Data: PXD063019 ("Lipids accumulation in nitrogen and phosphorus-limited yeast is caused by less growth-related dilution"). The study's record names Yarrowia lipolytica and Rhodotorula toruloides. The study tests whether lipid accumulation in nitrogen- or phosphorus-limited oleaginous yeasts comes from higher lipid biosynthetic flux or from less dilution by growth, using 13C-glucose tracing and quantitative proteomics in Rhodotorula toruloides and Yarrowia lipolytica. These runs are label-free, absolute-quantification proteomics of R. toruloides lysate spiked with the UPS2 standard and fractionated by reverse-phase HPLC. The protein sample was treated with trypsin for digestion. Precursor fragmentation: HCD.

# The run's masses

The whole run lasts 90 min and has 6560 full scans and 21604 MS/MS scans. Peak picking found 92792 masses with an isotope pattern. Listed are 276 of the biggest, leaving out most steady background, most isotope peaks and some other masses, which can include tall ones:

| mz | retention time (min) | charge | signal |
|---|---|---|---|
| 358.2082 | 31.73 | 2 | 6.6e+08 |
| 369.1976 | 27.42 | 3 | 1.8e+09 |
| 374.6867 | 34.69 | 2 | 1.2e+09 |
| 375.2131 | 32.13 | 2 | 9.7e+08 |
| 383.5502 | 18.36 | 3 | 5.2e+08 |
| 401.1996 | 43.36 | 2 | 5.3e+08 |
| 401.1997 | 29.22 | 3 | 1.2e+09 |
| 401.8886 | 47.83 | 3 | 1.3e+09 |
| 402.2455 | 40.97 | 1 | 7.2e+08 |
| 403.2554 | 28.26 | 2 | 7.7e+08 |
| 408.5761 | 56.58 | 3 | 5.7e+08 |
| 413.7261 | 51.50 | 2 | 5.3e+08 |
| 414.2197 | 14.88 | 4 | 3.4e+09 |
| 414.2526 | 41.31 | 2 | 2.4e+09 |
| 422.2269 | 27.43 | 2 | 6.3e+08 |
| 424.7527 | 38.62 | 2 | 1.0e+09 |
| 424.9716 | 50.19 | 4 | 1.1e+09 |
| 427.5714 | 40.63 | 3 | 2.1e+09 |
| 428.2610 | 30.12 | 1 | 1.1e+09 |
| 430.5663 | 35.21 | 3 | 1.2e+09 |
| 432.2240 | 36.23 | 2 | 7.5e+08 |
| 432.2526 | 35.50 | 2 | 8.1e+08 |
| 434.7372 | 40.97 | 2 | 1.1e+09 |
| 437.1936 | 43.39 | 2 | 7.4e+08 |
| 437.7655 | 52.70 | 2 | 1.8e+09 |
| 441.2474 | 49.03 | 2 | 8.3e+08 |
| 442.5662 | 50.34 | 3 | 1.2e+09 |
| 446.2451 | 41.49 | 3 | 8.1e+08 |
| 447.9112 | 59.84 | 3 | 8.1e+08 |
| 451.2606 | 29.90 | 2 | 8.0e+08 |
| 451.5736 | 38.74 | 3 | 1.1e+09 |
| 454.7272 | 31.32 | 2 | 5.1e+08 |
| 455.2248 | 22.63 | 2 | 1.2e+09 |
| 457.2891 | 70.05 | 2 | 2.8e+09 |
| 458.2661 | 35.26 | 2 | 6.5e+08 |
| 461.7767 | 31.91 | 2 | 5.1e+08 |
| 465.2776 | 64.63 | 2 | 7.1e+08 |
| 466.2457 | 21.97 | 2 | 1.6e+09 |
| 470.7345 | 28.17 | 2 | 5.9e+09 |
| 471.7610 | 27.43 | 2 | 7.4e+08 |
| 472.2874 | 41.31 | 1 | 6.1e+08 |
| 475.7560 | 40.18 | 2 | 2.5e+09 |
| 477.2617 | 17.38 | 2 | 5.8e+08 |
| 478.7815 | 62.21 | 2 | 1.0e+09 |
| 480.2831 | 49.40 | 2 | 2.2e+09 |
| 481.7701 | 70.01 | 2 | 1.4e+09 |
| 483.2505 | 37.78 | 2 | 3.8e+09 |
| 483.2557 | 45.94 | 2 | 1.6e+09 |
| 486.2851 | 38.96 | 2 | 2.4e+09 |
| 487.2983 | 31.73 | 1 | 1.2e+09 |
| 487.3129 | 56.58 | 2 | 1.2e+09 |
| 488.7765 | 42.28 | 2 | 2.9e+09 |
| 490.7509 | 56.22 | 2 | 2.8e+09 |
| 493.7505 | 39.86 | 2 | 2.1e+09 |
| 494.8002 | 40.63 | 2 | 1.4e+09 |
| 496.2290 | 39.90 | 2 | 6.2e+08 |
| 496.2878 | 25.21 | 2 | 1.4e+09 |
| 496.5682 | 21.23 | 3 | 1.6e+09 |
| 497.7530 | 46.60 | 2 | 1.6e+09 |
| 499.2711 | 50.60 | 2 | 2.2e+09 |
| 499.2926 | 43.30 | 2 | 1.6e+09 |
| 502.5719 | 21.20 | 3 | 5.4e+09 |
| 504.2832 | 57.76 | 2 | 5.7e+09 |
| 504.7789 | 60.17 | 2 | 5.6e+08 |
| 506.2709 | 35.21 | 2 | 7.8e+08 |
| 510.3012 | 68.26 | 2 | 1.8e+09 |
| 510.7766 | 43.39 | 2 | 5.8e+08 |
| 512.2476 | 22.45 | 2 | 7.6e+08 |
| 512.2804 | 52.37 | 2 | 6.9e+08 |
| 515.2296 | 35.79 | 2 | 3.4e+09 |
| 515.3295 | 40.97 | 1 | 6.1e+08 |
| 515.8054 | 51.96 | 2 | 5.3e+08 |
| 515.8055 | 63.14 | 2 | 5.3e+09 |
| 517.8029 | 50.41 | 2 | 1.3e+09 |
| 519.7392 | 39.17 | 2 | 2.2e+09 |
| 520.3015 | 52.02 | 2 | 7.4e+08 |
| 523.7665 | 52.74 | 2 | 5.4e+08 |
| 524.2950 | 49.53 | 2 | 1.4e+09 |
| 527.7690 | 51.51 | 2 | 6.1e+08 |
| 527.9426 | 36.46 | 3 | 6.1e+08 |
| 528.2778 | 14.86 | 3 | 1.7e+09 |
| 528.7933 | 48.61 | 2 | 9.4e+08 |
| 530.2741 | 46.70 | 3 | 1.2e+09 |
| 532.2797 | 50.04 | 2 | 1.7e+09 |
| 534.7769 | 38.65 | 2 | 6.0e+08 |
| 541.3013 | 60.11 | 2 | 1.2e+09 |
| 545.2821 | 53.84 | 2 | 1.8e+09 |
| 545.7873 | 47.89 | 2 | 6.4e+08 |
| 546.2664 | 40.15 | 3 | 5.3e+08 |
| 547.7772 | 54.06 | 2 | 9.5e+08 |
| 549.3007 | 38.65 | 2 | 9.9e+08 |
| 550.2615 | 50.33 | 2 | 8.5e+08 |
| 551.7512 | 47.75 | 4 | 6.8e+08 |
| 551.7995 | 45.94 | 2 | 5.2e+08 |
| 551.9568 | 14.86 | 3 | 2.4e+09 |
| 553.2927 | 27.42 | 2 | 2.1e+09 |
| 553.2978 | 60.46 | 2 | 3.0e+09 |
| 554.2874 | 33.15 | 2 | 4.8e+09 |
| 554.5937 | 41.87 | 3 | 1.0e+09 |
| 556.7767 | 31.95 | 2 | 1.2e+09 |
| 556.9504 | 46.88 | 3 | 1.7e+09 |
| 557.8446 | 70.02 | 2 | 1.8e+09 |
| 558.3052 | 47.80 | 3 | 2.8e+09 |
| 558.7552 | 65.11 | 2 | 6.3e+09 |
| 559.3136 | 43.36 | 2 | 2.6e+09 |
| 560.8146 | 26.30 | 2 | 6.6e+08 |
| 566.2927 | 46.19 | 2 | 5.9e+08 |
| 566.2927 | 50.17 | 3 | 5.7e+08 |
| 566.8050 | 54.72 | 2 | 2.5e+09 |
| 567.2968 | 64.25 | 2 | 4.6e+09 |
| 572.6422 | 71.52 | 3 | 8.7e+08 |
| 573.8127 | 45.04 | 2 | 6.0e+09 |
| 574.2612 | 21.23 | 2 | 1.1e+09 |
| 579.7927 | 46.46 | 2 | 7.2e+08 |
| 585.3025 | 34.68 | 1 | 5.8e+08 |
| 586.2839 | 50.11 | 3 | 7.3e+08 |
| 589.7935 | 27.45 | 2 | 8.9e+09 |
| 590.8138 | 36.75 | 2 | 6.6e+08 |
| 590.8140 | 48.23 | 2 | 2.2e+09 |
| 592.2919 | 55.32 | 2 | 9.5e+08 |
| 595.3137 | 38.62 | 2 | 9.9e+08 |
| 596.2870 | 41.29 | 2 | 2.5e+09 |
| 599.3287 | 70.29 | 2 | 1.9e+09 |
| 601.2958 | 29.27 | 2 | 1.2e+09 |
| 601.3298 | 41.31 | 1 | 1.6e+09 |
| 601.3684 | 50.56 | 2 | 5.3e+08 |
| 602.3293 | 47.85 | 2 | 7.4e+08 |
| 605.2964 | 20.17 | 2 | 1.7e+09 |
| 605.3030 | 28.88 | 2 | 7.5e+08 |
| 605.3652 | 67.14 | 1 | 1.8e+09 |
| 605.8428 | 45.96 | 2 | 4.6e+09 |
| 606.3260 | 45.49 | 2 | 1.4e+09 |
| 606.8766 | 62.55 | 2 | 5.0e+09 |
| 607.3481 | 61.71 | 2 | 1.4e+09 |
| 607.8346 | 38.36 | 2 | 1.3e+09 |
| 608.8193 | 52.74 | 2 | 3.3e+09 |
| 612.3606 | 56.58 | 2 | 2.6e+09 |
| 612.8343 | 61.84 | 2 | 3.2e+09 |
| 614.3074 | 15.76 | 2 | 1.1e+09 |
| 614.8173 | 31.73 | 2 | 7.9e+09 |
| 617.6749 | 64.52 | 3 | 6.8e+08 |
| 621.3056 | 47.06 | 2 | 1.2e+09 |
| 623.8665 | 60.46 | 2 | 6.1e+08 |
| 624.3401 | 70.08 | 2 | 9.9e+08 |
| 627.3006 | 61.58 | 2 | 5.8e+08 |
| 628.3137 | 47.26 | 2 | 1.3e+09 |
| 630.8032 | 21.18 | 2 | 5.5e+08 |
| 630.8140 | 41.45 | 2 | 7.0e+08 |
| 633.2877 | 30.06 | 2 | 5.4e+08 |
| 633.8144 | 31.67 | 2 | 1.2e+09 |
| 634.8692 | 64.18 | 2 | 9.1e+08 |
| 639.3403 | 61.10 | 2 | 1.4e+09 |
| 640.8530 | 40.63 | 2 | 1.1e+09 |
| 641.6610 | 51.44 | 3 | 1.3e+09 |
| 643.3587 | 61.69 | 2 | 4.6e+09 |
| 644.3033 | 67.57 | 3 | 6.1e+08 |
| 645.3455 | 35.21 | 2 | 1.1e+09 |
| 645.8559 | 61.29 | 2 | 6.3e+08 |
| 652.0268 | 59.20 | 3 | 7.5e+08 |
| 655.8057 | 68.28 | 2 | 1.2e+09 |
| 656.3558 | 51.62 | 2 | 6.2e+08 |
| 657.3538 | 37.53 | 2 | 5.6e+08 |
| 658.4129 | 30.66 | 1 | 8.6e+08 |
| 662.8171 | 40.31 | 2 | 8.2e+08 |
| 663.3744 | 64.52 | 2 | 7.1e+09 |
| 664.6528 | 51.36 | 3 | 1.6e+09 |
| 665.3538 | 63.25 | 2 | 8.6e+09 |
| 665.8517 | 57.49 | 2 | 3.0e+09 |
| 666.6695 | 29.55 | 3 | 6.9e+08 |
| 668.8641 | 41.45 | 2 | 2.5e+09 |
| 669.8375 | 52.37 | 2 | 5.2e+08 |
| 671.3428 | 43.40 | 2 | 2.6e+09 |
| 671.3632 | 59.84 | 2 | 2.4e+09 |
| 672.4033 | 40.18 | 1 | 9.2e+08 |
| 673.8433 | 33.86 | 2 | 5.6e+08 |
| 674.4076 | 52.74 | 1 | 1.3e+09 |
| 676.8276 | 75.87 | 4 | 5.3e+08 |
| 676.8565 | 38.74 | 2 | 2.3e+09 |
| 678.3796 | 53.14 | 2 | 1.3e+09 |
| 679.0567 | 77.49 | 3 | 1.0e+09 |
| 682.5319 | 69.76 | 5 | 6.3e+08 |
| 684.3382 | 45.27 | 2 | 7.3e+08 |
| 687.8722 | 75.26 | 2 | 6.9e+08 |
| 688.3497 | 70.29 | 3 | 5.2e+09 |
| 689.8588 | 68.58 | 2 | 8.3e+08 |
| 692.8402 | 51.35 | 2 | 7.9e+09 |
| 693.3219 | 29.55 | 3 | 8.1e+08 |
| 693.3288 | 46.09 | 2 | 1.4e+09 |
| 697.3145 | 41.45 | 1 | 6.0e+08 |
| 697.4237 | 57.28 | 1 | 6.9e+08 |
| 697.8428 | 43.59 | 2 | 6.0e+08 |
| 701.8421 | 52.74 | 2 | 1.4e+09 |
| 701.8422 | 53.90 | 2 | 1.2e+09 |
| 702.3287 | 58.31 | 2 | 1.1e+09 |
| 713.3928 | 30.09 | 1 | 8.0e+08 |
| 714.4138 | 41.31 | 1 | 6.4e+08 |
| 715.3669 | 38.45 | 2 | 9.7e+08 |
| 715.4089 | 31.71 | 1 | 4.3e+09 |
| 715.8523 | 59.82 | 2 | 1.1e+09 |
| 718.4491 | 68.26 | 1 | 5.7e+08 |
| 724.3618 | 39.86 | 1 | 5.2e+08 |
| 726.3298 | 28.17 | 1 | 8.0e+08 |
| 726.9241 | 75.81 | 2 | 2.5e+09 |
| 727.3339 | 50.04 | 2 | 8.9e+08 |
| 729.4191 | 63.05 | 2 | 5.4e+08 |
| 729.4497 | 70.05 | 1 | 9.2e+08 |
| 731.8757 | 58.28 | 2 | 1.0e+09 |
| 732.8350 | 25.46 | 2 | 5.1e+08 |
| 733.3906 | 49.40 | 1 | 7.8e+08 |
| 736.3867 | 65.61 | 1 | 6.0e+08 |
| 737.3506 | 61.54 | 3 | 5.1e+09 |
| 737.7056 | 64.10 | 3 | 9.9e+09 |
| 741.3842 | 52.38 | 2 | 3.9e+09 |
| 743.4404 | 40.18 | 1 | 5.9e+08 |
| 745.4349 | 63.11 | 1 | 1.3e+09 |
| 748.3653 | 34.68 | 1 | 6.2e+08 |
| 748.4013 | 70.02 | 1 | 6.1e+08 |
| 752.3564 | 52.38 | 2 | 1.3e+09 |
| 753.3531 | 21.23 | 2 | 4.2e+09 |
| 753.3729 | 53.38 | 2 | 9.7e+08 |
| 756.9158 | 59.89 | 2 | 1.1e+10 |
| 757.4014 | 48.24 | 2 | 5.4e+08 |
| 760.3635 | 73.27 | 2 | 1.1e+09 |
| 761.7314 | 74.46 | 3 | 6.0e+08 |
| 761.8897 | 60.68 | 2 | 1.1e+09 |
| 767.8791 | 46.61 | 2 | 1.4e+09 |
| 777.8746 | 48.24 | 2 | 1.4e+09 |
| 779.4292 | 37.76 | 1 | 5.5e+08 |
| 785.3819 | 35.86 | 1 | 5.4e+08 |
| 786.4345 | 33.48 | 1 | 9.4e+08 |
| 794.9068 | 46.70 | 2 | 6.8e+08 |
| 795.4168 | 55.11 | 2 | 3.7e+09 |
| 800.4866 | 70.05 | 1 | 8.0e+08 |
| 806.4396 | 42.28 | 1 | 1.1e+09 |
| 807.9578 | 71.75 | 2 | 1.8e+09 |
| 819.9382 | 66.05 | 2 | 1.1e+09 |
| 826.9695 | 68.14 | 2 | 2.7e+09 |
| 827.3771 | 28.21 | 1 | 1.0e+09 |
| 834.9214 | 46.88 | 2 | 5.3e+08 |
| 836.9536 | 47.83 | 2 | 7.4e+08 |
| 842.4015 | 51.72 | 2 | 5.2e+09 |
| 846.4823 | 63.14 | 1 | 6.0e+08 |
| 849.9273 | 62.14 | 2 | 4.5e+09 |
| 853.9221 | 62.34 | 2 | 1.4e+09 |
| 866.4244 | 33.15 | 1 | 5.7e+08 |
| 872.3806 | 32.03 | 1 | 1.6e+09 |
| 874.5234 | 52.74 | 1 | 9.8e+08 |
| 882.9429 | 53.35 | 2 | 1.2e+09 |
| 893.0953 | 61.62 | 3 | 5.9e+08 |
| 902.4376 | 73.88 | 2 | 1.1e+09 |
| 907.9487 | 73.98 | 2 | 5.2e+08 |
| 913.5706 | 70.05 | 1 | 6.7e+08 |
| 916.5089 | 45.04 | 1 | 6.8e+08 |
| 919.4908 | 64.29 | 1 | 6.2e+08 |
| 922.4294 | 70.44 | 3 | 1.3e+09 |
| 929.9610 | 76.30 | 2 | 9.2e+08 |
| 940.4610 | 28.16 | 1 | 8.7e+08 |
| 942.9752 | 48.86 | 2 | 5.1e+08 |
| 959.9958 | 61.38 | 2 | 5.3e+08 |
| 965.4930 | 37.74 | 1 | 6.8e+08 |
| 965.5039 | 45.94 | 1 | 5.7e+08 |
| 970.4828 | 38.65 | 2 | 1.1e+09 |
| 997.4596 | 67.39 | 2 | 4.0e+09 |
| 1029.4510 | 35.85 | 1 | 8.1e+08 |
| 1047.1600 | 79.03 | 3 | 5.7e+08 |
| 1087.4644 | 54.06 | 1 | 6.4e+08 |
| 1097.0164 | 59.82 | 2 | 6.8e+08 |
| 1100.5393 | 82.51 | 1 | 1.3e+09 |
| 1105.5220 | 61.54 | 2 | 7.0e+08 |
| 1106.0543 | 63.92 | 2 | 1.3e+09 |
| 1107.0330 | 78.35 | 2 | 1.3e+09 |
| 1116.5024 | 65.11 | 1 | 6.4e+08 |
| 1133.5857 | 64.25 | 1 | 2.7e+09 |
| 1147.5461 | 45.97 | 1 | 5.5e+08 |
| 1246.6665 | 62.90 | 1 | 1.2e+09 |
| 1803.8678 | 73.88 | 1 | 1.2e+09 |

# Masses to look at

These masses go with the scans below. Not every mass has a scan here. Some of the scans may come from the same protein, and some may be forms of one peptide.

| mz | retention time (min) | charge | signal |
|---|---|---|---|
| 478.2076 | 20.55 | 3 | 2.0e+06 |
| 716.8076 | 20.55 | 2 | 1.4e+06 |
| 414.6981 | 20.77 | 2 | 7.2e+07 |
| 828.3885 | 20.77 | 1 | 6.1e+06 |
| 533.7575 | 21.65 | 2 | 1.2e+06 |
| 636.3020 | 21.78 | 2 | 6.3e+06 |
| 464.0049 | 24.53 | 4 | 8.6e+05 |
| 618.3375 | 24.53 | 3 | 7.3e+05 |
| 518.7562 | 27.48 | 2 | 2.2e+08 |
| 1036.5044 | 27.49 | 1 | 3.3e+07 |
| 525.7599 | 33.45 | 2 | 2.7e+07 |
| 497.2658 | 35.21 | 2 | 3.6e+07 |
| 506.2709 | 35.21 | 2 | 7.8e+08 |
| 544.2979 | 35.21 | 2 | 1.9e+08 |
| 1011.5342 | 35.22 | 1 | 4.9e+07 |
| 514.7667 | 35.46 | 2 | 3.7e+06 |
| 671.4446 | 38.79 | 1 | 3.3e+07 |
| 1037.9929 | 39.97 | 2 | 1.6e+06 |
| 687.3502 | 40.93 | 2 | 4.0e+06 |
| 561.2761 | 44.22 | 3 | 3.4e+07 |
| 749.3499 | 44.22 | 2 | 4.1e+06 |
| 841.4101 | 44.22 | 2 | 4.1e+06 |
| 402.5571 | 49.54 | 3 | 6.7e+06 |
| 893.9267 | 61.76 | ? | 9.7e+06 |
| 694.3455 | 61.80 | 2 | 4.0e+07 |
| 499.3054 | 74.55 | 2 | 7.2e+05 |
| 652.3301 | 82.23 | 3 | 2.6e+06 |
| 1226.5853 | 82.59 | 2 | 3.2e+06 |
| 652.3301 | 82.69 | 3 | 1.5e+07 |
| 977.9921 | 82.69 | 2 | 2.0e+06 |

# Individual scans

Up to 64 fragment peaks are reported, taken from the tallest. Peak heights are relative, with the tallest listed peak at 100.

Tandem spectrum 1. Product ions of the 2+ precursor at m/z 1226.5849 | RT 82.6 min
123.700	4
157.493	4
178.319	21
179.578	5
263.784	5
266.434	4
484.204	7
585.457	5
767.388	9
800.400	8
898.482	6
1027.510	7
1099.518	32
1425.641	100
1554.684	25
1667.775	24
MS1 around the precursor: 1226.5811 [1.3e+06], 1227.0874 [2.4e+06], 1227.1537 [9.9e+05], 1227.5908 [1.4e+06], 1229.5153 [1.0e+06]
Peak assignments:
767.39  b8-H2O
800.40  y7
898.48  b9
1099.52  y10
1425.64  y13
1554.68  y14
1667.78  y15
Best hit: DEGVSLAILEPNDPSDC[Nethylmaleimide]AGLVGR, 0.40 or EEGVSVAILEPNDPSDC[Nethylmaleimide]AGLVGR, 0.20
Different peptides fit this precursor.

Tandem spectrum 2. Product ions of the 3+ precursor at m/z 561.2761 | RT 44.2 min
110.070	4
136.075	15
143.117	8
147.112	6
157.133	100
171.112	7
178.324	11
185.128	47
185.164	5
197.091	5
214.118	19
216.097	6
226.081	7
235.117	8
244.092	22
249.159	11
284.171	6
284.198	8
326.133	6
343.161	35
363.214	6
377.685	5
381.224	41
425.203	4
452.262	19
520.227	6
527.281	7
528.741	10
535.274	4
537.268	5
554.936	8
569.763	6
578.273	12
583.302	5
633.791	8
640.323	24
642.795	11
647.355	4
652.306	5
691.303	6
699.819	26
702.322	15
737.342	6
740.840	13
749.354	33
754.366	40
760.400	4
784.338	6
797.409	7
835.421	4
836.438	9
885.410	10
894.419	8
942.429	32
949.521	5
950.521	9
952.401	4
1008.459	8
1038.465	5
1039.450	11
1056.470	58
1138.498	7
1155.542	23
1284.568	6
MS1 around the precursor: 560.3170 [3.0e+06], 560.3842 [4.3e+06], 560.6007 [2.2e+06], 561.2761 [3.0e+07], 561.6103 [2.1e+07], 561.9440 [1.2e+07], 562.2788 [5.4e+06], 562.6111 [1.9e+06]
Peak assignments:
110.07  imm. H
147.11  y1
157.13  a2
185.13  b2
214.12  internal-VN
216.10  internal-NE-CO
226.08  internal-NE-H2O
235.12  internal-PH
244.09  internal-NE
284.17  y2
284.20  b3
343.16  internal-VNE
363.21  y3-H2O
377.69  y7++
381.22  y3
452.26  y4
520.23  y10-NH3++
527.28  b5
528.74  y10++
569.76  y11-NH3++
578.27  y11++
583.30  y5
633.79  y12-H2O++
640.32  y6
642.80  y12++
691.30  y13-NH3++
699.82  y13++
737.34  y7-NH3
740.84  y14-NH3++
749.35  y14++
754.37  y7
797.41  b8
885.41  y8
942.43  y9
1039.45  y10-NH3
1056.47  y10
1138.50  y11-NH3
1155.54  y11
1284.57  y12
Best hit: AIVNEVNGMNGMAPHK, 0.99

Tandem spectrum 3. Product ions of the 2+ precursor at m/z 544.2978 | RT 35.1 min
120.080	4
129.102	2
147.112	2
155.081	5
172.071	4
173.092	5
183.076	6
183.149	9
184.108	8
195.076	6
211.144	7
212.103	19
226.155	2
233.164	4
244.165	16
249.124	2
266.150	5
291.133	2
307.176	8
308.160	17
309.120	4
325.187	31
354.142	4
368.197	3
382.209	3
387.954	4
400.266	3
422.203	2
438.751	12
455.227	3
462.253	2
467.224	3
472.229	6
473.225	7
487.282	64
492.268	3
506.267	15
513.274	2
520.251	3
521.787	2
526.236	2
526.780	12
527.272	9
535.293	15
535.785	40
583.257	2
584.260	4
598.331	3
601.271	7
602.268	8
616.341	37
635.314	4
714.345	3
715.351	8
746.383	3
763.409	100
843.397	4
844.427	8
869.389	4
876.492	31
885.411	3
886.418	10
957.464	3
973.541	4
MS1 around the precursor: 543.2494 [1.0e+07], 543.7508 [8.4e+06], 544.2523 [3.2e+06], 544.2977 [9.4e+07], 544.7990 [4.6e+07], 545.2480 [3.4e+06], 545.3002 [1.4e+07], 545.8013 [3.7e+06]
Peak assignments: none made
Best hit: not identified

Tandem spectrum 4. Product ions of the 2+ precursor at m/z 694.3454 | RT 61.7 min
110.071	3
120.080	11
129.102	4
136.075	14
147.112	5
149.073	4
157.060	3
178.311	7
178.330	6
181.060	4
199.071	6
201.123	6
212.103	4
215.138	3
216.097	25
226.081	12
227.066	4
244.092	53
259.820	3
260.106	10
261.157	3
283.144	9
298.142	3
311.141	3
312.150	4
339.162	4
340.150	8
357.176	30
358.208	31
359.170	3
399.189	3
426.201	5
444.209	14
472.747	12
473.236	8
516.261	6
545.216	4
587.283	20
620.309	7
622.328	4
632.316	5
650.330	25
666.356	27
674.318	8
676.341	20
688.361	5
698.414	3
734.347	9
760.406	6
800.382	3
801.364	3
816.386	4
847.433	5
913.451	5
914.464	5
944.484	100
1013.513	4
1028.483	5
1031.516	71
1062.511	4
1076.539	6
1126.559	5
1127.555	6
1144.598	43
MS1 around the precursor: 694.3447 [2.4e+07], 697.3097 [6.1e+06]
Peak assignments:
120.08  imm. F
129.10  y1-H2O
147.11  y1
201.12  internal-LS
212.10  internal-PN
216.10  a2
226.08  b2-H2O
227.07  b2-NH3
244.09  b2
261.16  y2
339.16  b3-H2O
340.15  b3-NH3
357.18  b3
358.21  y3
426.20  b4-H2O
444.21  b4
472.75  y8++
473.24  y4
516.26  y9++
587.28  internal-PLNFD
620.31  y5
734.35  y6
847.43  y7
944.48  y8
1013.51  y9-H2O
1031.52  y9
1144.60  y10
Best hit: NELSPLNFDPNK, 0.99

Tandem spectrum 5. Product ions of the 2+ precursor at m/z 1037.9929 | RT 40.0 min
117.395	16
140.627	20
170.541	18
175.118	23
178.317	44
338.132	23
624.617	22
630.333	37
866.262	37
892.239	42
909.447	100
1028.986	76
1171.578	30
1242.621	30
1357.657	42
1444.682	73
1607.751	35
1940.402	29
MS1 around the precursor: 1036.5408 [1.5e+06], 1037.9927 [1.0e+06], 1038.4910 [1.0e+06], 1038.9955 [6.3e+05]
Peak assignments:
175.12  y1
338.13  b3-NH3
630.33  y5
909.45  y16++
1028.99  parent-H2O++
1171.58  y10
1242.62  y11
1357.66  y12
1444.68  y13
1607.75  y14
Best hit: QEPLYSDAGNEQIAQQQR, 0.90

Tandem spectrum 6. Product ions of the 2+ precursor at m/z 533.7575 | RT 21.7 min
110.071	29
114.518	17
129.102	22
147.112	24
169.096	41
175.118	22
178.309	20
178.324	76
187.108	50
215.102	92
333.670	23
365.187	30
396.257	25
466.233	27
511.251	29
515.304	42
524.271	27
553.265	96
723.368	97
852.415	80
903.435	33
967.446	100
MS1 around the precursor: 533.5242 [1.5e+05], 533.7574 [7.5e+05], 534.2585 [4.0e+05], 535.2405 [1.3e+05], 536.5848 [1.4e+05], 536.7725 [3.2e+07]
Peak assignments:
129.10  y1-H2O
147.11  y1
187.11  a2
215.10  b2
365.19  y3
466.23  y4
553.27  y5
723.37  y7
852.42  y8
967.45  y9
Best hit: VDEGISTAM[Oxidation]K, 0.99

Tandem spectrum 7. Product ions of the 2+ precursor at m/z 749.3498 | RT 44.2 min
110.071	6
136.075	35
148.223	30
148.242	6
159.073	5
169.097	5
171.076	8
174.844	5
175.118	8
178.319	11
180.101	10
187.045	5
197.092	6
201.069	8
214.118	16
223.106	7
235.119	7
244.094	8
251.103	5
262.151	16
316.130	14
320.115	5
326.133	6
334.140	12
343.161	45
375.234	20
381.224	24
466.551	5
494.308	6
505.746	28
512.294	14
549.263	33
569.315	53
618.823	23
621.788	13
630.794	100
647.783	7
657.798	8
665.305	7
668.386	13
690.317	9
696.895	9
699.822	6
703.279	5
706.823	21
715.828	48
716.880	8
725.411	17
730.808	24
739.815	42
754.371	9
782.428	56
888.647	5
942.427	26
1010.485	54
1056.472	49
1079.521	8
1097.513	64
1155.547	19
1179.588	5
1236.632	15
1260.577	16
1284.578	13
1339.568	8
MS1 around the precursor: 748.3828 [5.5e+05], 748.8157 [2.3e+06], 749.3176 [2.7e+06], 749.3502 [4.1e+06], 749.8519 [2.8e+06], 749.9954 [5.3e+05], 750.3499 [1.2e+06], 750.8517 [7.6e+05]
Relative to scan 2, this peptide measures about 184.12 Da lighter. The two peak together, so the shorter may have broken off the longer in the ion source. Shared peaks include that scan's y3, y7, y9, y10, y11, y12 and y13++. Shifted by that mass: that scan's b5 to 343.16 (b3 here).
Peak assignments:
110.07  imm. H
197.09  b2-NH3
214.12  b2
326.13  b3-NH3
343.16  b3
381.22  y3
699.82  y13++
754.37  y7
942.43  y9
1056.47  y10
1155.55  y11
1284.58  y12
Best hit: VNEVNGMNGMAPHK, 0.99

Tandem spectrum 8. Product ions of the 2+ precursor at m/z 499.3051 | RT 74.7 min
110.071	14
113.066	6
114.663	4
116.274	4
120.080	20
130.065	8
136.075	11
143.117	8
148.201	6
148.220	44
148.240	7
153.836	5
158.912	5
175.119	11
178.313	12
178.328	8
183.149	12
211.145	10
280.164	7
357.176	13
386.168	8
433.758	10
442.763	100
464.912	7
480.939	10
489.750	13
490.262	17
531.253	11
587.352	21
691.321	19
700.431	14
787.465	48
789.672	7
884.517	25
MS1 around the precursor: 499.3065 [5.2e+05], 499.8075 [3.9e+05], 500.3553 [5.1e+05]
Peak assignments:
175.12  y1
183.15  a2
211.15  b2
280.16  b3-H2O
433.76  y8-H2O++
442.76  y8++
587.35  y5
700.43  y6
787.47  y7
884.52  y8
Best hit: LPSLAEVLR, 0.90

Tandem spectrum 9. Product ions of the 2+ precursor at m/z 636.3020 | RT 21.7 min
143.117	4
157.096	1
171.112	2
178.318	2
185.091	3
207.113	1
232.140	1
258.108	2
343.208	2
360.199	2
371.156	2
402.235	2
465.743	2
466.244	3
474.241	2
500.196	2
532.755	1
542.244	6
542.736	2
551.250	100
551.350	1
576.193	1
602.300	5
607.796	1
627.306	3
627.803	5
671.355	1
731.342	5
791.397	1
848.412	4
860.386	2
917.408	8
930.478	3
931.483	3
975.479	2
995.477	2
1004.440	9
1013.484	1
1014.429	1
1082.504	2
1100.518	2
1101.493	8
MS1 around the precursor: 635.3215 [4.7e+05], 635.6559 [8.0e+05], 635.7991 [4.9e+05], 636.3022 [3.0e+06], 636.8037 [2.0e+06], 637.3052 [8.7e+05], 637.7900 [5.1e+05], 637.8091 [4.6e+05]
Peak assignments:
143.12  a2
157.10  internal-PS-CO
171.11  b2
185.09  internal-PS
232.14  y2
258.11  internal-EGA
360.20  y4
371.16  internal-PSGE
474.24  y5
500.20  internal-PSGEE
542.24  y12-H2O++
542.74  y12-NH3++
551.25  y12++
602.30  y7
607.80  y13++
731.34  y8
860.39  y9
917.41  y10
1004.44  y11
1101.49  y12
Best hit: GLPSGEEGANGAGR, 0.99

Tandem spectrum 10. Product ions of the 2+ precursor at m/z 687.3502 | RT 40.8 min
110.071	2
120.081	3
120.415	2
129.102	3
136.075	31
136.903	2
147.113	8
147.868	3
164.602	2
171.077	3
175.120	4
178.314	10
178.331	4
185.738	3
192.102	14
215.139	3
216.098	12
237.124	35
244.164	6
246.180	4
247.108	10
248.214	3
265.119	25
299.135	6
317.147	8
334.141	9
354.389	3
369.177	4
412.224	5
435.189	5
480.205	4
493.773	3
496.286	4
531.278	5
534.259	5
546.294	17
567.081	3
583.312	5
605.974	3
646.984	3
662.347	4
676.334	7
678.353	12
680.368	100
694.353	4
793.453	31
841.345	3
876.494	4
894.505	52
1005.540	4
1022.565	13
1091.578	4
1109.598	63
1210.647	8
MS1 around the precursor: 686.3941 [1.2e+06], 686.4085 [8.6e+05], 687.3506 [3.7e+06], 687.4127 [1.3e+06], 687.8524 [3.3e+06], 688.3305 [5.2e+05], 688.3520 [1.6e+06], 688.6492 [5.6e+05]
Peak assignments:
129.10  y1-H2O
136.08  imm. Y
147.11  y1
215.14  internal-TL
237.12  a2
246.18  y2
247.11  b2-H2O
265.12  b2
317.15  internal-TSQ
334.14  b3-H2O
435.19  internal-PSSY
480.21  b4
496.29  y4
534.26  internal-PSSYV
546.29  y10-H2O++
583.31  y5
662.35  y6-H2O
676.33  b6-H2O
678.35  parent-H2O++
680.37  y6
694.35  b6
793.45  y7
876.49  y8-H2O
894.51  y8
1005.54  y9-NH3
1022.57  y9
1091.58  y10-H2O
1109.60  y10
1210.65  y11
Best hit: YTSQTLPSSYVK, 0.99

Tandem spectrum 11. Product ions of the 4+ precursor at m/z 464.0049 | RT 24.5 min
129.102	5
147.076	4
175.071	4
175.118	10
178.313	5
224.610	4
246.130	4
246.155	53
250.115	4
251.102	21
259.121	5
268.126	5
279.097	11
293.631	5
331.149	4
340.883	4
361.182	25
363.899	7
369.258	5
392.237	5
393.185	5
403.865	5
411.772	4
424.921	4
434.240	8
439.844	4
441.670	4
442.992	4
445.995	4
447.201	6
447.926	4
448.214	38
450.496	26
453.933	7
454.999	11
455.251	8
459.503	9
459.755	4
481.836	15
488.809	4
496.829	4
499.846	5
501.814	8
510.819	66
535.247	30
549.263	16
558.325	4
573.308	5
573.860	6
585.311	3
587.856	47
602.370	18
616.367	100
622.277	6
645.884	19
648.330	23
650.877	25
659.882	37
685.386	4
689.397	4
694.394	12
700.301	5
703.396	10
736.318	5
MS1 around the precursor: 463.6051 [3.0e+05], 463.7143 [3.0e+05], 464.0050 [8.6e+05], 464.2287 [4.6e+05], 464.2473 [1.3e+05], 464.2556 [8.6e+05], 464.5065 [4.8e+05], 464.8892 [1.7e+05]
Peak assignments:
147.08  internal-SS-CO
175.07  internal-SS
175.12  y1
224.61  y4++
246.16  y2
259.12  y5-H2O++
268.13  y5++
331.15  y7-H2O++
340.88  b9+++
361.18  y3
369.26  b3
392.24  b11+++
411.77  b7++
448.21  y4
459.50  parent-H2O++++
459.76  parent-NH3++++
501.81  b9-H2O++
510.82  b9++
535.25  y5
585.31  y17+++
587.86  b11++
616.37  b12++
622.28  y6
650.88  b13-H2O++
659.88  b13++
694.39  b14-H2O++
703.40  b14++
736.32  y8
Best hit: VLRPTVRPTPGGSSSDAR, 0.99

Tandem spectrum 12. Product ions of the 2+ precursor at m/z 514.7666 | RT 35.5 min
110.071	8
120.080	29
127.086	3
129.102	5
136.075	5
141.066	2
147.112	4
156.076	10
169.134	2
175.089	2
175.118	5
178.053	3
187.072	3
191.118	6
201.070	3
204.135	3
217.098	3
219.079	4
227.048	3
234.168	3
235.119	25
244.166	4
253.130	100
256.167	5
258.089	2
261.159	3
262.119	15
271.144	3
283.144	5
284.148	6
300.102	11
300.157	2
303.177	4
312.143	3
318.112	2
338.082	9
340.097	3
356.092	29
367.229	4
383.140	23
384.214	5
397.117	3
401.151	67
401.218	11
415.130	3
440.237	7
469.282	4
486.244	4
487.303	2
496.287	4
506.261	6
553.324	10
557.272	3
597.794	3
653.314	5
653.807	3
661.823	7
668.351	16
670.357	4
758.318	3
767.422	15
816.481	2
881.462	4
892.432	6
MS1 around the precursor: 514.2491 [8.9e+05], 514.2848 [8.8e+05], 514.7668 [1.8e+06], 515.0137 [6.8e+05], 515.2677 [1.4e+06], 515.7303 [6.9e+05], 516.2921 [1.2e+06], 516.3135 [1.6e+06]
Peak assignments:
110.07  imm. H
120.08  imm. F
175.12  y1
262.12  b2
303.18  y2
384.21  y6++
440.24  y3
506.26  parent-NH3++
553.32  y4
668.35  y5
767.42  y6
881.46  y7
Best hit: FNVDLHQR, 0.99

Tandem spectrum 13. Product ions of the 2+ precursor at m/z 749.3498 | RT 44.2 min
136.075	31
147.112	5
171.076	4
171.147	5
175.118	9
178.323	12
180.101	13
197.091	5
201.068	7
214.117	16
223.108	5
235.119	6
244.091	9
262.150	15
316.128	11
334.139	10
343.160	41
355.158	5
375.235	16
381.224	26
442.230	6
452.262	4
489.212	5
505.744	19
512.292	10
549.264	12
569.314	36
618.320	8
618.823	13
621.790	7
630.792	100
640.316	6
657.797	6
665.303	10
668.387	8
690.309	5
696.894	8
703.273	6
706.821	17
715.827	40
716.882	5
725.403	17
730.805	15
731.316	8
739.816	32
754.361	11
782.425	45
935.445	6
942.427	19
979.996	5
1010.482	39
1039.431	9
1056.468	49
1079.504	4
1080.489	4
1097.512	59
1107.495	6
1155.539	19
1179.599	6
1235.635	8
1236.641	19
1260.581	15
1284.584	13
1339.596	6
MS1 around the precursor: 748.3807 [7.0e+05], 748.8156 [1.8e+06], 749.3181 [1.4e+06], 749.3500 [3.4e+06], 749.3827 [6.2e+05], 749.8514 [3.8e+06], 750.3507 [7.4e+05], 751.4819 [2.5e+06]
The same precursor as scan 7 and at about the same time. The peaks in common include that scan's b2, b3, y3, y7, y9, y10, y11 and y12.
Peak assignments:
147.11  y1
197.09  b2-NH3
214.12  b2
343.16  b3
381.22  y3
442.23  b4
452.26  y4
640.32  y6
754.36  y7
942.43  y9
1039.43  y10-NH3
1056.47  y10
1155.54  y11
1284.58  y12
Best hit: VNEVNGMNGMAPHK, 0.99

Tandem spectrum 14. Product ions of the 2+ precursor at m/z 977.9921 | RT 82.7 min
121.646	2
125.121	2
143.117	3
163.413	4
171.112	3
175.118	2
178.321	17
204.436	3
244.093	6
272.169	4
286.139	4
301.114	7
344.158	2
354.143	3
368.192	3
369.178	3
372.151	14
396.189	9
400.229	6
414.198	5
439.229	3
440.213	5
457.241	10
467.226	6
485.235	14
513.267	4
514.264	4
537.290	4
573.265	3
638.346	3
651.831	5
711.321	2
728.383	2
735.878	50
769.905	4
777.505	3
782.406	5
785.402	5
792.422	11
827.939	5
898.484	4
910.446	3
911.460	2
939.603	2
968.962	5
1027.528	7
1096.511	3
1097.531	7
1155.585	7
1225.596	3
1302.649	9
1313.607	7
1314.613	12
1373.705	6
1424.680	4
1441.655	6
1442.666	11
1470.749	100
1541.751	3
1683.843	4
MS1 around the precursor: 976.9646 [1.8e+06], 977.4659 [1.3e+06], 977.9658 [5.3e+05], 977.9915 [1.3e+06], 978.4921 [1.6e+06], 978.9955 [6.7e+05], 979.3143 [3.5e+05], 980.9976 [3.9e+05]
Peak assignments:
175.12  y1
244.09  internal-GAD
272.17  y2
301.11  b4
344.16  a5
354.14  b5-H2O
372.15  b5
400.23  y4
457.24  a6
467.23  b6-H2O
485.24  b6
514.26  y9++
537.29  y5
573.27  internal-PAFQE
638.35  y6
651.83  y11++
735.88  y13++
785.40  y7
792.42  y14++
827.94  y15++
898.48  y8
910.45  b10-H2O
1027.53  y9
1155.59  y10
1302.65  y11
1373.71  y12
1470.75  y13
1683.84  b17
Best hit: GGADALPAFQELFTHGAPR, 0.99

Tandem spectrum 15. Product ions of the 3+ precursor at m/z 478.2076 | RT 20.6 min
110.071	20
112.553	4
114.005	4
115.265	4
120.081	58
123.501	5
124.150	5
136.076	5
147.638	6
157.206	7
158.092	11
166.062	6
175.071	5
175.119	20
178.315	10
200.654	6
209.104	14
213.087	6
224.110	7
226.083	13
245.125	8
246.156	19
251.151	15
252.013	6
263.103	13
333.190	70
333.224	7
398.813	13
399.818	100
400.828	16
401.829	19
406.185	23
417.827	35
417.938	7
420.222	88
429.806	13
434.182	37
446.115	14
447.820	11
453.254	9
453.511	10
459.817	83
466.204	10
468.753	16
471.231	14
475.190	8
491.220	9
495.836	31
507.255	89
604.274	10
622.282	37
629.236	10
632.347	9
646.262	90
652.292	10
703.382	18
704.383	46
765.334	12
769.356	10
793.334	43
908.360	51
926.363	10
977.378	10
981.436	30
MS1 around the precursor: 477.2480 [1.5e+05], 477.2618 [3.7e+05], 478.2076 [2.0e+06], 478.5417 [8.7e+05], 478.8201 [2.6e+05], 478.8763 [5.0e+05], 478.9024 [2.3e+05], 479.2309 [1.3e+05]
Peak assignments:
110.07  imm. H
120.08  imm. F
158.09  y1-NH3
175.07  internal-SS
175.12  y1
209.10  internal-AH
213.09  internal-PD
226.08  b2-H2O
245.13  y5-H2O++
246.16  y2
263.10  internal-DF
333.19  y3
420.22  y4
434.18  b4-H2O
491.22  y9++
507.26  y5
604.27  y6-H2O
622.28  y6
646.26  b6-H2O
652.29  y12++
769.36  y7
793.33  b7-H2O
908.36  b8-H2O
926.36  b8
981.44  y9
Best hit: ENAHPDFDSSSAR, 0.99

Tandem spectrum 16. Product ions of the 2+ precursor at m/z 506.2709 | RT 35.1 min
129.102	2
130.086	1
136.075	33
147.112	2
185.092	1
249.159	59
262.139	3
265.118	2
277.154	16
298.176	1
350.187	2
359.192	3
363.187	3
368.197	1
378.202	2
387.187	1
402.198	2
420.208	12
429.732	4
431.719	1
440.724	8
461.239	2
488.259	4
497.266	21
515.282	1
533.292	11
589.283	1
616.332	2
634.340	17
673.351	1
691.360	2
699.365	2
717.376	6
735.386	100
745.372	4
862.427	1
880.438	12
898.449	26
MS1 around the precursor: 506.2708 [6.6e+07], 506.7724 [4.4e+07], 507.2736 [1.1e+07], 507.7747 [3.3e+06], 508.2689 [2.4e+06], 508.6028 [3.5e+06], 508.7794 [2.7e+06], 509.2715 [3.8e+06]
Peak assignments:
129.10  y1-H2O
130.09  y1-NH3
136.08  imm. Y
147.11  y1
249.16  a2
262.14  y2
265.12  internal-YT
277.15  b2
359.19  y7-H2O++
363.19  y3
368.20  y7++
378.20  b3
387.19  internal-LGTD
402.20  y4-H2O
420.21  y4
440.72  y8-H2O++
461.24  b4-H2O
497.27  parent-H2O++
515.28  y5-H2O
533.29  y5
616.33  y6-H2O
634.34  y6
717.38  y7-H2O
735.39  y7
880.44  y8-H2O
898.45  y8
Best hit: LYTTLGTDK, 0.99

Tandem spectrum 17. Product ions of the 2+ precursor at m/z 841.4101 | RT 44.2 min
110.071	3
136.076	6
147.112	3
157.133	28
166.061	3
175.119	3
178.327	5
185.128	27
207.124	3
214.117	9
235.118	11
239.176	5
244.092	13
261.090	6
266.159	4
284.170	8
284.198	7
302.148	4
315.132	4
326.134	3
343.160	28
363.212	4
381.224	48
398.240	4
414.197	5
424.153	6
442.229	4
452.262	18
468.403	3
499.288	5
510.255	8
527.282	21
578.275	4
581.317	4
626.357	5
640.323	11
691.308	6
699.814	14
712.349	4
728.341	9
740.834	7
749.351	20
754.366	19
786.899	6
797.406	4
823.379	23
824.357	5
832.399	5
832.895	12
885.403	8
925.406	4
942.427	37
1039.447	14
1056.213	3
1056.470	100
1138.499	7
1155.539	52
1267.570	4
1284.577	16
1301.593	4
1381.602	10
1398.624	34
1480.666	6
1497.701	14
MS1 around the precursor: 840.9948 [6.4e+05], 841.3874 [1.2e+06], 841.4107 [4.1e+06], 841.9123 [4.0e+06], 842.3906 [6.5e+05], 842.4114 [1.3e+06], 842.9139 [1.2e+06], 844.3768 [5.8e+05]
The same neutral mass as scan 2, in a different charge state and at about the same time. Shared peaks include scan 2's y8, y9, y10, y11, y11++, y12, y13++ and y14++.
Peak assignments:
110.07  imm. H
147.11  y1
157.13  a2
185.13  b2
207.12  internal-PH-CO
214.12  internal-VN
235.12  internal-PH
244.09  internal-NE
266.16  y2-H2O
284.17  y2
284.20  b3
343.16  internal-VNE
363.21  y3-H2O
381.22  y3
398.24  b4
442.23  internal-VNEV
452.26  y4
499.29  a5
510.26  b5-NH3
527.28  b5
578.28  y11++
626.36  b6
640.32  y6
691.31  y13-NH3++
699.81  y13++
740.83  y14-NH3++
749.35  y14++
754.37  y7
797.41  b8
832.40  parent-H2O++
832.90  parent-NH3++
885.40  y8
925.41  y9-NH3
942.43  y9
1039.45  y10-NH3
1056.47  y10
1138.50  y11-NH3
1155.54  y11
1267.57  y12-NH3
1284.58  y12
1301.59  b13
1381.60  b14-NH3
1480.67  y14-NH3
1497.70  y14
Best hit: AIVNEVNGMNGMAPHK, 0.99

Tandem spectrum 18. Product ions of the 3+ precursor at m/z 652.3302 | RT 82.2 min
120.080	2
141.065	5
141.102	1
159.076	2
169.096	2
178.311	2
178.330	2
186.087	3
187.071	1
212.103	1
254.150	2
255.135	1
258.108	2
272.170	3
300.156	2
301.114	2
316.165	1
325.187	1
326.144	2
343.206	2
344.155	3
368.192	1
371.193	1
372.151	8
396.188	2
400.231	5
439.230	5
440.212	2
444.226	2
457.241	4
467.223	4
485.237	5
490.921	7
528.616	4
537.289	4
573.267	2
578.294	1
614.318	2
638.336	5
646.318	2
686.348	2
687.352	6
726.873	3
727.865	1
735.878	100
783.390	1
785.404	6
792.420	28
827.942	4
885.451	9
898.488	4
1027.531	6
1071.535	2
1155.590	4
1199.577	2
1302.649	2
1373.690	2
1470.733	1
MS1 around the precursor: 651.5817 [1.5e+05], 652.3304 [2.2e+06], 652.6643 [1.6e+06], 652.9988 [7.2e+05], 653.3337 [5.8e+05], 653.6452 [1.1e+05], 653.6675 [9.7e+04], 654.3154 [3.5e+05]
The same neutral mass as scan 14, in a different charge state. Shared peaks include scan 14's y9, y10, y11, y12, y13, y13++, y14++ and y15++.
Peak assignments:
120.08  imm. F
141.10  internal-PA-CO
159.08  internal-AD-CO
169.10  internal-PA
186.09  b3
187.07  internal-AD
258.11  internal-QE
272.17  y2
300.16  internal-DAL
301.11  b4
316.17  internal-PAF
343.21  y3
344.16  a5
371.19  internal-QEL
372.15  b5
400.23  y4
444.23  internal-PAFQ
457.24  a6
467.22  b6-H2O
485.24  b6
537.29  y5
573.27  internal-PAFQE
578.29  y10++
614.32  y17+++
638.34  y6
646.32  parent-H2O+++
686.35  internal-PAFQEL
687.35  y12++
726.87  y13-H2O++
735.88  y13++
785.40  y7
792.42  y14++
827.94  y15++
885.45  y16++
898.49  y8
1027.53  y9
1155.59  y10
1302.65  y11
1373.69  y12
1470.73  y13
Best hit: GGADALPAFQELFTHGAPR, 0.99

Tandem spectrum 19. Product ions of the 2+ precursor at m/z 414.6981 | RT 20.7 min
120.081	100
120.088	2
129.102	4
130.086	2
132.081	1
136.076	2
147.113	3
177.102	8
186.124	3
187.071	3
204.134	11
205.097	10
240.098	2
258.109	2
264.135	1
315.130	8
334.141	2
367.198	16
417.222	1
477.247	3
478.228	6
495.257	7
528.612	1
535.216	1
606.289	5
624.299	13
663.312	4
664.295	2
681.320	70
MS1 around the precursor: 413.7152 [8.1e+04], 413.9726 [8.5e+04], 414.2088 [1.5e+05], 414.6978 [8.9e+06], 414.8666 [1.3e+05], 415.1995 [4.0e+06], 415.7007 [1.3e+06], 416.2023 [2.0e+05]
Peak assignments:
120.08  imm. F
129.10  y1-H2O
130.09  y1-NH3
136.08  imm. Y
147.11  y1
177.10  a2
186.12  y2-H2O
187.07  internal-GE
204.13  y2
205.10  b2
240.10  internal-EQ-H2O
258.11  internal-EQ
315.13  internal-GEQ
334.14  b3
367.20  y3
477.25  y4-H2O
478.23  y4-NH3
495.26  y4
606.29  y5-H2O
624.30  y5
663.31  y6-H2O
664.30  y6-NH3
681.32  y6
Best hit: FGEQYGK, 0.99

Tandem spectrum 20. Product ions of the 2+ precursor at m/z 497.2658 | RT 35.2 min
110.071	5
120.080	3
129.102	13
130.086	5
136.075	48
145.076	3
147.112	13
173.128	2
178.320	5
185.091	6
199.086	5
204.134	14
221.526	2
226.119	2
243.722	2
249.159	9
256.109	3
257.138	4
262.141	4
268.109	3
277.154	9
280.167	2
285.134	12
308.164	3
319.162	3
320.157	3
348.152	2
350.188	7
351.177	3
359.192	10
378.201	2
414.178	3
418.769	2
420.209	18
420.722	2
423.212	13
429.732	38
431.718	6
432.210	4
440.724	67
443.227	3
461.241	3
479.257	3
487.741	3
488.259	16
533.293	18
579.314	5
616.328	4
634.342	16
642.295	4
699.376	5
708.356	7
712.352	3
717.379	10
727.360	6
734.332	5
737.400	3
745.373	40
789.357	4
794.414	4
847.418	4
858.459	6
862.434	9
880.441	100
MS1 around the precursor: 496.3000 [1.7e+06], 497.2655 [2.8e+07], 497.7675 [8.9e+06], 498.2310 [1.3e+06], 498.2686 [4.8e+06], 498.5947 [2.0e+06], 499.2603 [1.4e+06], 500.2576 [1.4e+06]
Peak assignments:
129.10  y1-H2O
130.09  y1-NH3
136.08  imm. Y
147.11  y1
185.09  internal-T[Dehydrated]T
249.16  a2
262.14  y2
277.15  b2
350.19  y7-H2O++
359.19  y7++
420.21  y4
431.72  y8-H2O++
432.21  y8-NH3++
440.72  y8++
443.23  b4-H2O
461.24  b4
488.26  parent-H2O++
533.29  y5
616.33  y6-H2O
634.34  y6
699.38  y7-H2O
717.38  y7
847.42  b8
862.43  y8-H2O
880.44  y8
Best hit: LYT[Dehydrated]TLGTDK, 0.45 or LYTT[Dehydrated]LGTDK, 0.40
The fragments leave the site open.

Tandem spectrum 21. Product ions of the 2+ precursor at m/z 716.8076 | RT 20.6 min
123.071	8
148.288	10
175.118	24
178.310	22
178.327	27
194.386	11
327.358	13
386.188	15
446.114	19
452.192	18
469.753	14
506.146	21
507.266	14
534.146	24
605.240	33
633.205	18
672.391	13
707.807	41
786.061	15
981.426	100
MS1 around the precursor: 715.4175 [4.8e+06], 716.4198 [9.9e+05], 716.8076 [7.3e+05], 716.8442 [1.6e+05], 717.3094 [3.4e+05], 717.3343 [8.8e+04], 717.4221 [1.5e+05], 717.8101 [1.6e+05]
Peak assignments:
175.12  y1
452.19  b4
707.81  parent-H2O++
981.43  y9
Best hit: ENAHPDFDSSSAR, 0.60

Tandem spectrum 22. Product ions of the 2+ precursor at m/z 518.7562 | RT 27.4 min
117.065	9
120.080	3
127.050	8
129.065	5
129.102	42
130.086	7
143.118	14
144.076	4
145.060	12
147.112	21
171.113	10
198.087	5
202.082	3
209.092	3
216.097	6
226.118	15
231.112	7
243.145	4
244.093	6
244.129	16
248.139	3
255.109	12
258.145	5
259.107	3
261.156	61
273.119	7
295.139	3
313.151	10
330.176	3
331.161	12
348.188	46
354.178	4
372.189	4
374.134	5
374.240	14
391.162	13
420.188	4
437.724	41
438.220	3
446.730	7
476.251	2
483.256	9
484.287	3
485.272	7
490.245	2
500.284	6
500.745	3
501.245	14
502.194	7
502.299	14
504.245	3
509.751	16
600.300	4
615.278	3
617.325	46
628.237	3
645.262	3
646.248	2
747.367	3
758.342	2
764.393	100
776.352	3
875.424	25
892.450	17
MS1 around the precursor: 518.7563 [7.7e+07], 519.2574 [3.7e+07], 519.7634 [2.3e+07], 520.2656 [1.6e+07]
Peak assignments:
117.07  a2
120.08  imm. F
127.05  b2-H2O
129.10  y1-H2O
130.09  y1-NH3
145.06  b2
147.11  y1
198.09  internal-SQ-H2O
216.10  internal-SQ
243.15  y2-H2O
244.09  internal-DQ
244.13  y2-NH3
255.11  b3-H2O
261.16  y2
273.12  b3
374.24  y3
391.16  internal-QFD
420.19  b4
437.72  y7-H2O++
438.22  y7-NH3++
446.73  y7++
484.29  y4-H2O
485.27  y4-NH3
490.25  y8++
502.30  y4
504.25  internal-FDQI
509.75  parent-H2O++
600.30  y5-NH3
617.33  y5
645.26  b6-H2O
646.25  b6-NH3
747.37  y6-NH3
758.34  b7-H2O
764.39  y6
776.35  b7
875.42  y7-NH3
892.45  y7
Best hit: GSQFDQINK, 0.99

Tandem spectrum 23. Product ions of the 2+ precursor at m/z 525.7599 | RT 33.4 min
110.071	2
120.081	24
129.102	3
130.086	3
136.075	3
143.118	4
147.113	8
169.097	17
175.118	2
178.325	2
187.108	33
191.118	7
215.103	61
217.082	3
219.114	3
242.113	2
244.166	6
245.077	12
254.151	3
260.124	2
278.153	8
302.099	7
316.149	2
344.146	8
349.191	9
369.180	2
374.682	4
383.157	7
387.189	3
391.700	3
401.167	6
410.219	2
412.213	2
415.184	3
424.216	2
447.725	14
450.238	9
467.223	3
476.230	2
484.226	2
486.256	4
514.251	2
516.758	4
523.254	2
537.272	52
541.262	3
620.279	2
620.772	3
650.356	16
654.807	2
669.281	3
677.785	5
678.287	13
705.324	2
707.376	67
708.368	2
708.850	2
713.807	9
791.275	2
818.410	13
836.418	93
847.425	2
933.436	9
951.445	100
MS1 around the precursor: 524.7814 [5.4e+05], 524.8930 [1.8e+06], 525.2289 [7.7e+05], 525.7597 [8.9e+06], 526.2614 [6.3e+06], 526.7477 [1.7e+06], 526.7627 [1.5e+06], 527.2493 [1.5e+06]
Compared with scan 6, the neutral mass is about 16.00 Da lighter. The peaks in common include scan 6's b2 and y1. Shifted by that mass: scan 6's y3 to 349.19, y4 to 450.24, y5 to 537.27, y7 to 707.38, y8 to 836.42.
Peak assignments:
129.10  y1-H2O
130.09  y1-NH3
147.11  y1
187.11  a2
215.10  b2
217.08  internal-DE-CO
242.11  internal-STA-H2O
245.08  internal-DE
260.12  internal-STA
278.15  y2
302.10  internal-DEG
316.15  a3
344.15  b3
349.19  y3
383.16  b4-H2O
387.19  internal-EGIS
401.17  b4
415.18  internal-DEGI
450.24  y4
467.22  y9-H2O++
476.23  y9++
486.26  a5
514.25  b5
516.76  parent-H2O++
537.27  y5
650.36  y6
707.38  y7
818.41  y8-H2O
836.42  y8
933.44  y9-H2O
951.45  y9
Best hit: VDEGISTAMK, 0.99

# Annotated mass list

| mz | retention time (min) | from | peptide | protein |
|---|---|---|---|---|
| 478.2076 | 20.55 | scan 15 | ENAHPDFDSSSAR | Golgi-body localization protein domain-domain containing protein (A0A0K3CTQ6) |
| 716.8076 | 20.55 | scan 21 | ENAHPDFDSSSAR (uncertain) | Golgi-body localization protein domain-domain containing protein (A0A0K3CTQ6), if the peptide is right |
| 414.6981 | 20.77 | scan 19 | FGEQYGK | Eukaryotic translation initiation factor 3 subunit L (A0A0K3CG87) |
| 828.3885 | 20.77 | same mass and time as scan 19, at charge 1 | FGEQYGK | Eukaryotic translation initiation factor 3 subunit L (A0A0K3CG87) |
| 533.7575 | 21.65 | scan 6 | VDEGISTAM[Oxidation]K | Eukaryotic translation initiation factor 3 subunit L (A0A0K3CG87) |
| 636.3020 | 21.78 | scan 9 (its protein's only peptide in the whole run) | GLPSGEEGANGAGR | BY PROTMAP: gi|472586809|gb|EMS24328.1| 26S proteasome non-atpase regulatory subunit 9 [Rhodosporidium toruloides NP11] gi|647398222|emb|CDR41918.1| RHTO0S06e07800g1_1 [Rhodosporidium toruloides] (A0A0K3CCA0) (rests on one peptide) |
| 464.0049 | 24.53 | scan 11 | VLRPTVRPTPGGSSSDAR | Golgi-body localization protein domain-domain containing protein (A0A0K3CTQ6) |
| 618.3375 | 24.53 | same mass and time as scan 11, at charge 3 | VLRPTVRPTPGGSSSDAR | Golgi-body localization protein domain-domain containing protein (A0A0K3CTQ6) |
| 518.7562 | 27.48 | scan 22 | GSQFDQINK | Eukaryotic translation initiation factor 3 subunit L (A0A0K3CG87) |
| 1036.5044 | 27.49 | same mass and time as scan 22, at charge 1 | GSQFDQINK | Eukaryotic translation initiation factor 3 subunit L (A0A0K3CG87) |
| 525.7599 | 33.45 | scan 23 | VDEGISTAMK | Eukaryotic translation initiation factor 3 subunit L (A0A0K3CG87) |
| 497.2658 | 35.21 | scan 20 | LYT[Dehydrated]TLGTDK (site uncertain) | Eukaryotic translation initiation factor 3 subunit L (A0A0K3CG87) |
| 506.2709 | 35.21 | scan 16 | LYTTLGTDK | Eukaryotic translation initiation factor 3 subunit L (A0A0K3CG87) |
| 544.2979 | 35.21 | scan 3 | unknown | - |
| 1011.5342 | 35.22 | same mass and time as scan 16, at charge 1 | LYTTLGTDK | Eukaryotic translation initiation factor 3 subunit L (A0A0K3CG87) |
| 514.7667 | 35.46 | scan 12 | FNVDLHQR | Golgi-body localization protein domain-domain containing protein (A0A0K3CTQ6) |
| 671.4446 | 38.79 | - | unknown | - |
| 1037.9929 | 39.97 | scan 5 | QEPLYSDAGNEQIAQQQR | Eukaryotic translation initiation factor 3 subunit L (A0A0K3CG87) |
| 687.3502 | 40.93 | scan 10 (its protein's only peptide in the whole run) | YTSQTLPSSYVK | BY PROTMAP: gi|472587351|gb|EMS24850.1| cytoplasmic dynein light intermediate chain 1 [Rhodosporidium toruloides NP11] gi|647401280|emb|CDR47408.1| RHTO0S14e03290g1_1 [Rhodosporidium toruloides] (A0A0K3CEI4) (rests on one peptide) |
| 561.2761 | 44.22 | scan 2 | AIVNEVNGMNGMAPHK | UDP-galactose transporter homolog 1 (A0A2T0A593) |
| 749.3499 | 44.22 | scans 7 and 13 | VNEVNGMNGMAPHK | UDP-galactose transporter homolog 1 (A0A2T0A593) |
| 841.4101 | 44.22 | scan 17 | AIVNEVNGMNGMAPHK | UDP-galactose transporter homolog 1 (A0A2T0A593) |
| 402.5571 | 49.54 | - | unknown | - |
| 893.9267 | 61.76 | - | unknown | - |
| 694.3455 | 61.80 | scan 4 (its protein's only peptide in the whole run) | NELSPLNFDPNK | BY PROTMAP: gi|472587646|gb|EMS25142.1| catabolite degradation protein [Rhodosporidium toruloides NP11] gi|647398702|emb|CDR42863.1| RHTO0S07e04896g1_1 [Rhodosporidium toruloides] (A0A0K3CH17) (rests on one peptide) |
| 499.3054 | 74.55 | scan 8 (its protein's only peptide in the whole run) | LPSLAEVLR | RGS domain-containing protein (A0A0K3CKQ8) (rests on one peptide) |
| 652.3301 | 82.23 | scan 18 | GGADALPAFQELFTHGAPR | Eukaryotic translation initiation factor 3 subunit L (A0A0K3CG87) |
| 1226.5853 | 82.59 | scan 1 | DEGVSLAILEPNDPSDC[Nethylmaleimide]AGLVGR (only a guess) | - |
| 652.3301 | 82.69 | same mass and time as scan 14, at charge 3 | GGADALPAFQELFTHGAPR | Eukaryotic translation initiation factor 3 subunit L (A0A0K3CG87) |
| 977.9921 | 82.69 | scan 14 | GGADALPAFQELFTHGAPR | Eukaryotic translation initiation factor 3 subunit L (A0A0K3CG87) |

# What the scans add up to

- Scans 2, 7, 13 and 17: 2 peptides of UDP-galactose transporter homolog 1 (AAT19DRAFT_15942, A0A2T0A593). These scans cover residues 105-120 of its 394 residues.
- Scans 5, 6, 14, 16, 18, 19, 20, 22 and 23: 6 peptides of Eukaryotic translation initiation factor 3 subunit L (FGENESH: predicted gene_7.194, A0A0K3CG87). These scans cover residues 22-39, 341-349, 369-378, 381-387, 391-409 and 462-470 of its 2115 residues.
- Scans 11, 12 and 15: 3 peptides of Golgi-body localization protein domain-domain containing protein (FGENESH: predicted gene_14.17, A0A0K3CTQ6). These scans cover residues 1161-1178, 2005-2012 and 2224-2236 of its 3253 residues. Scan 21 may belong here too.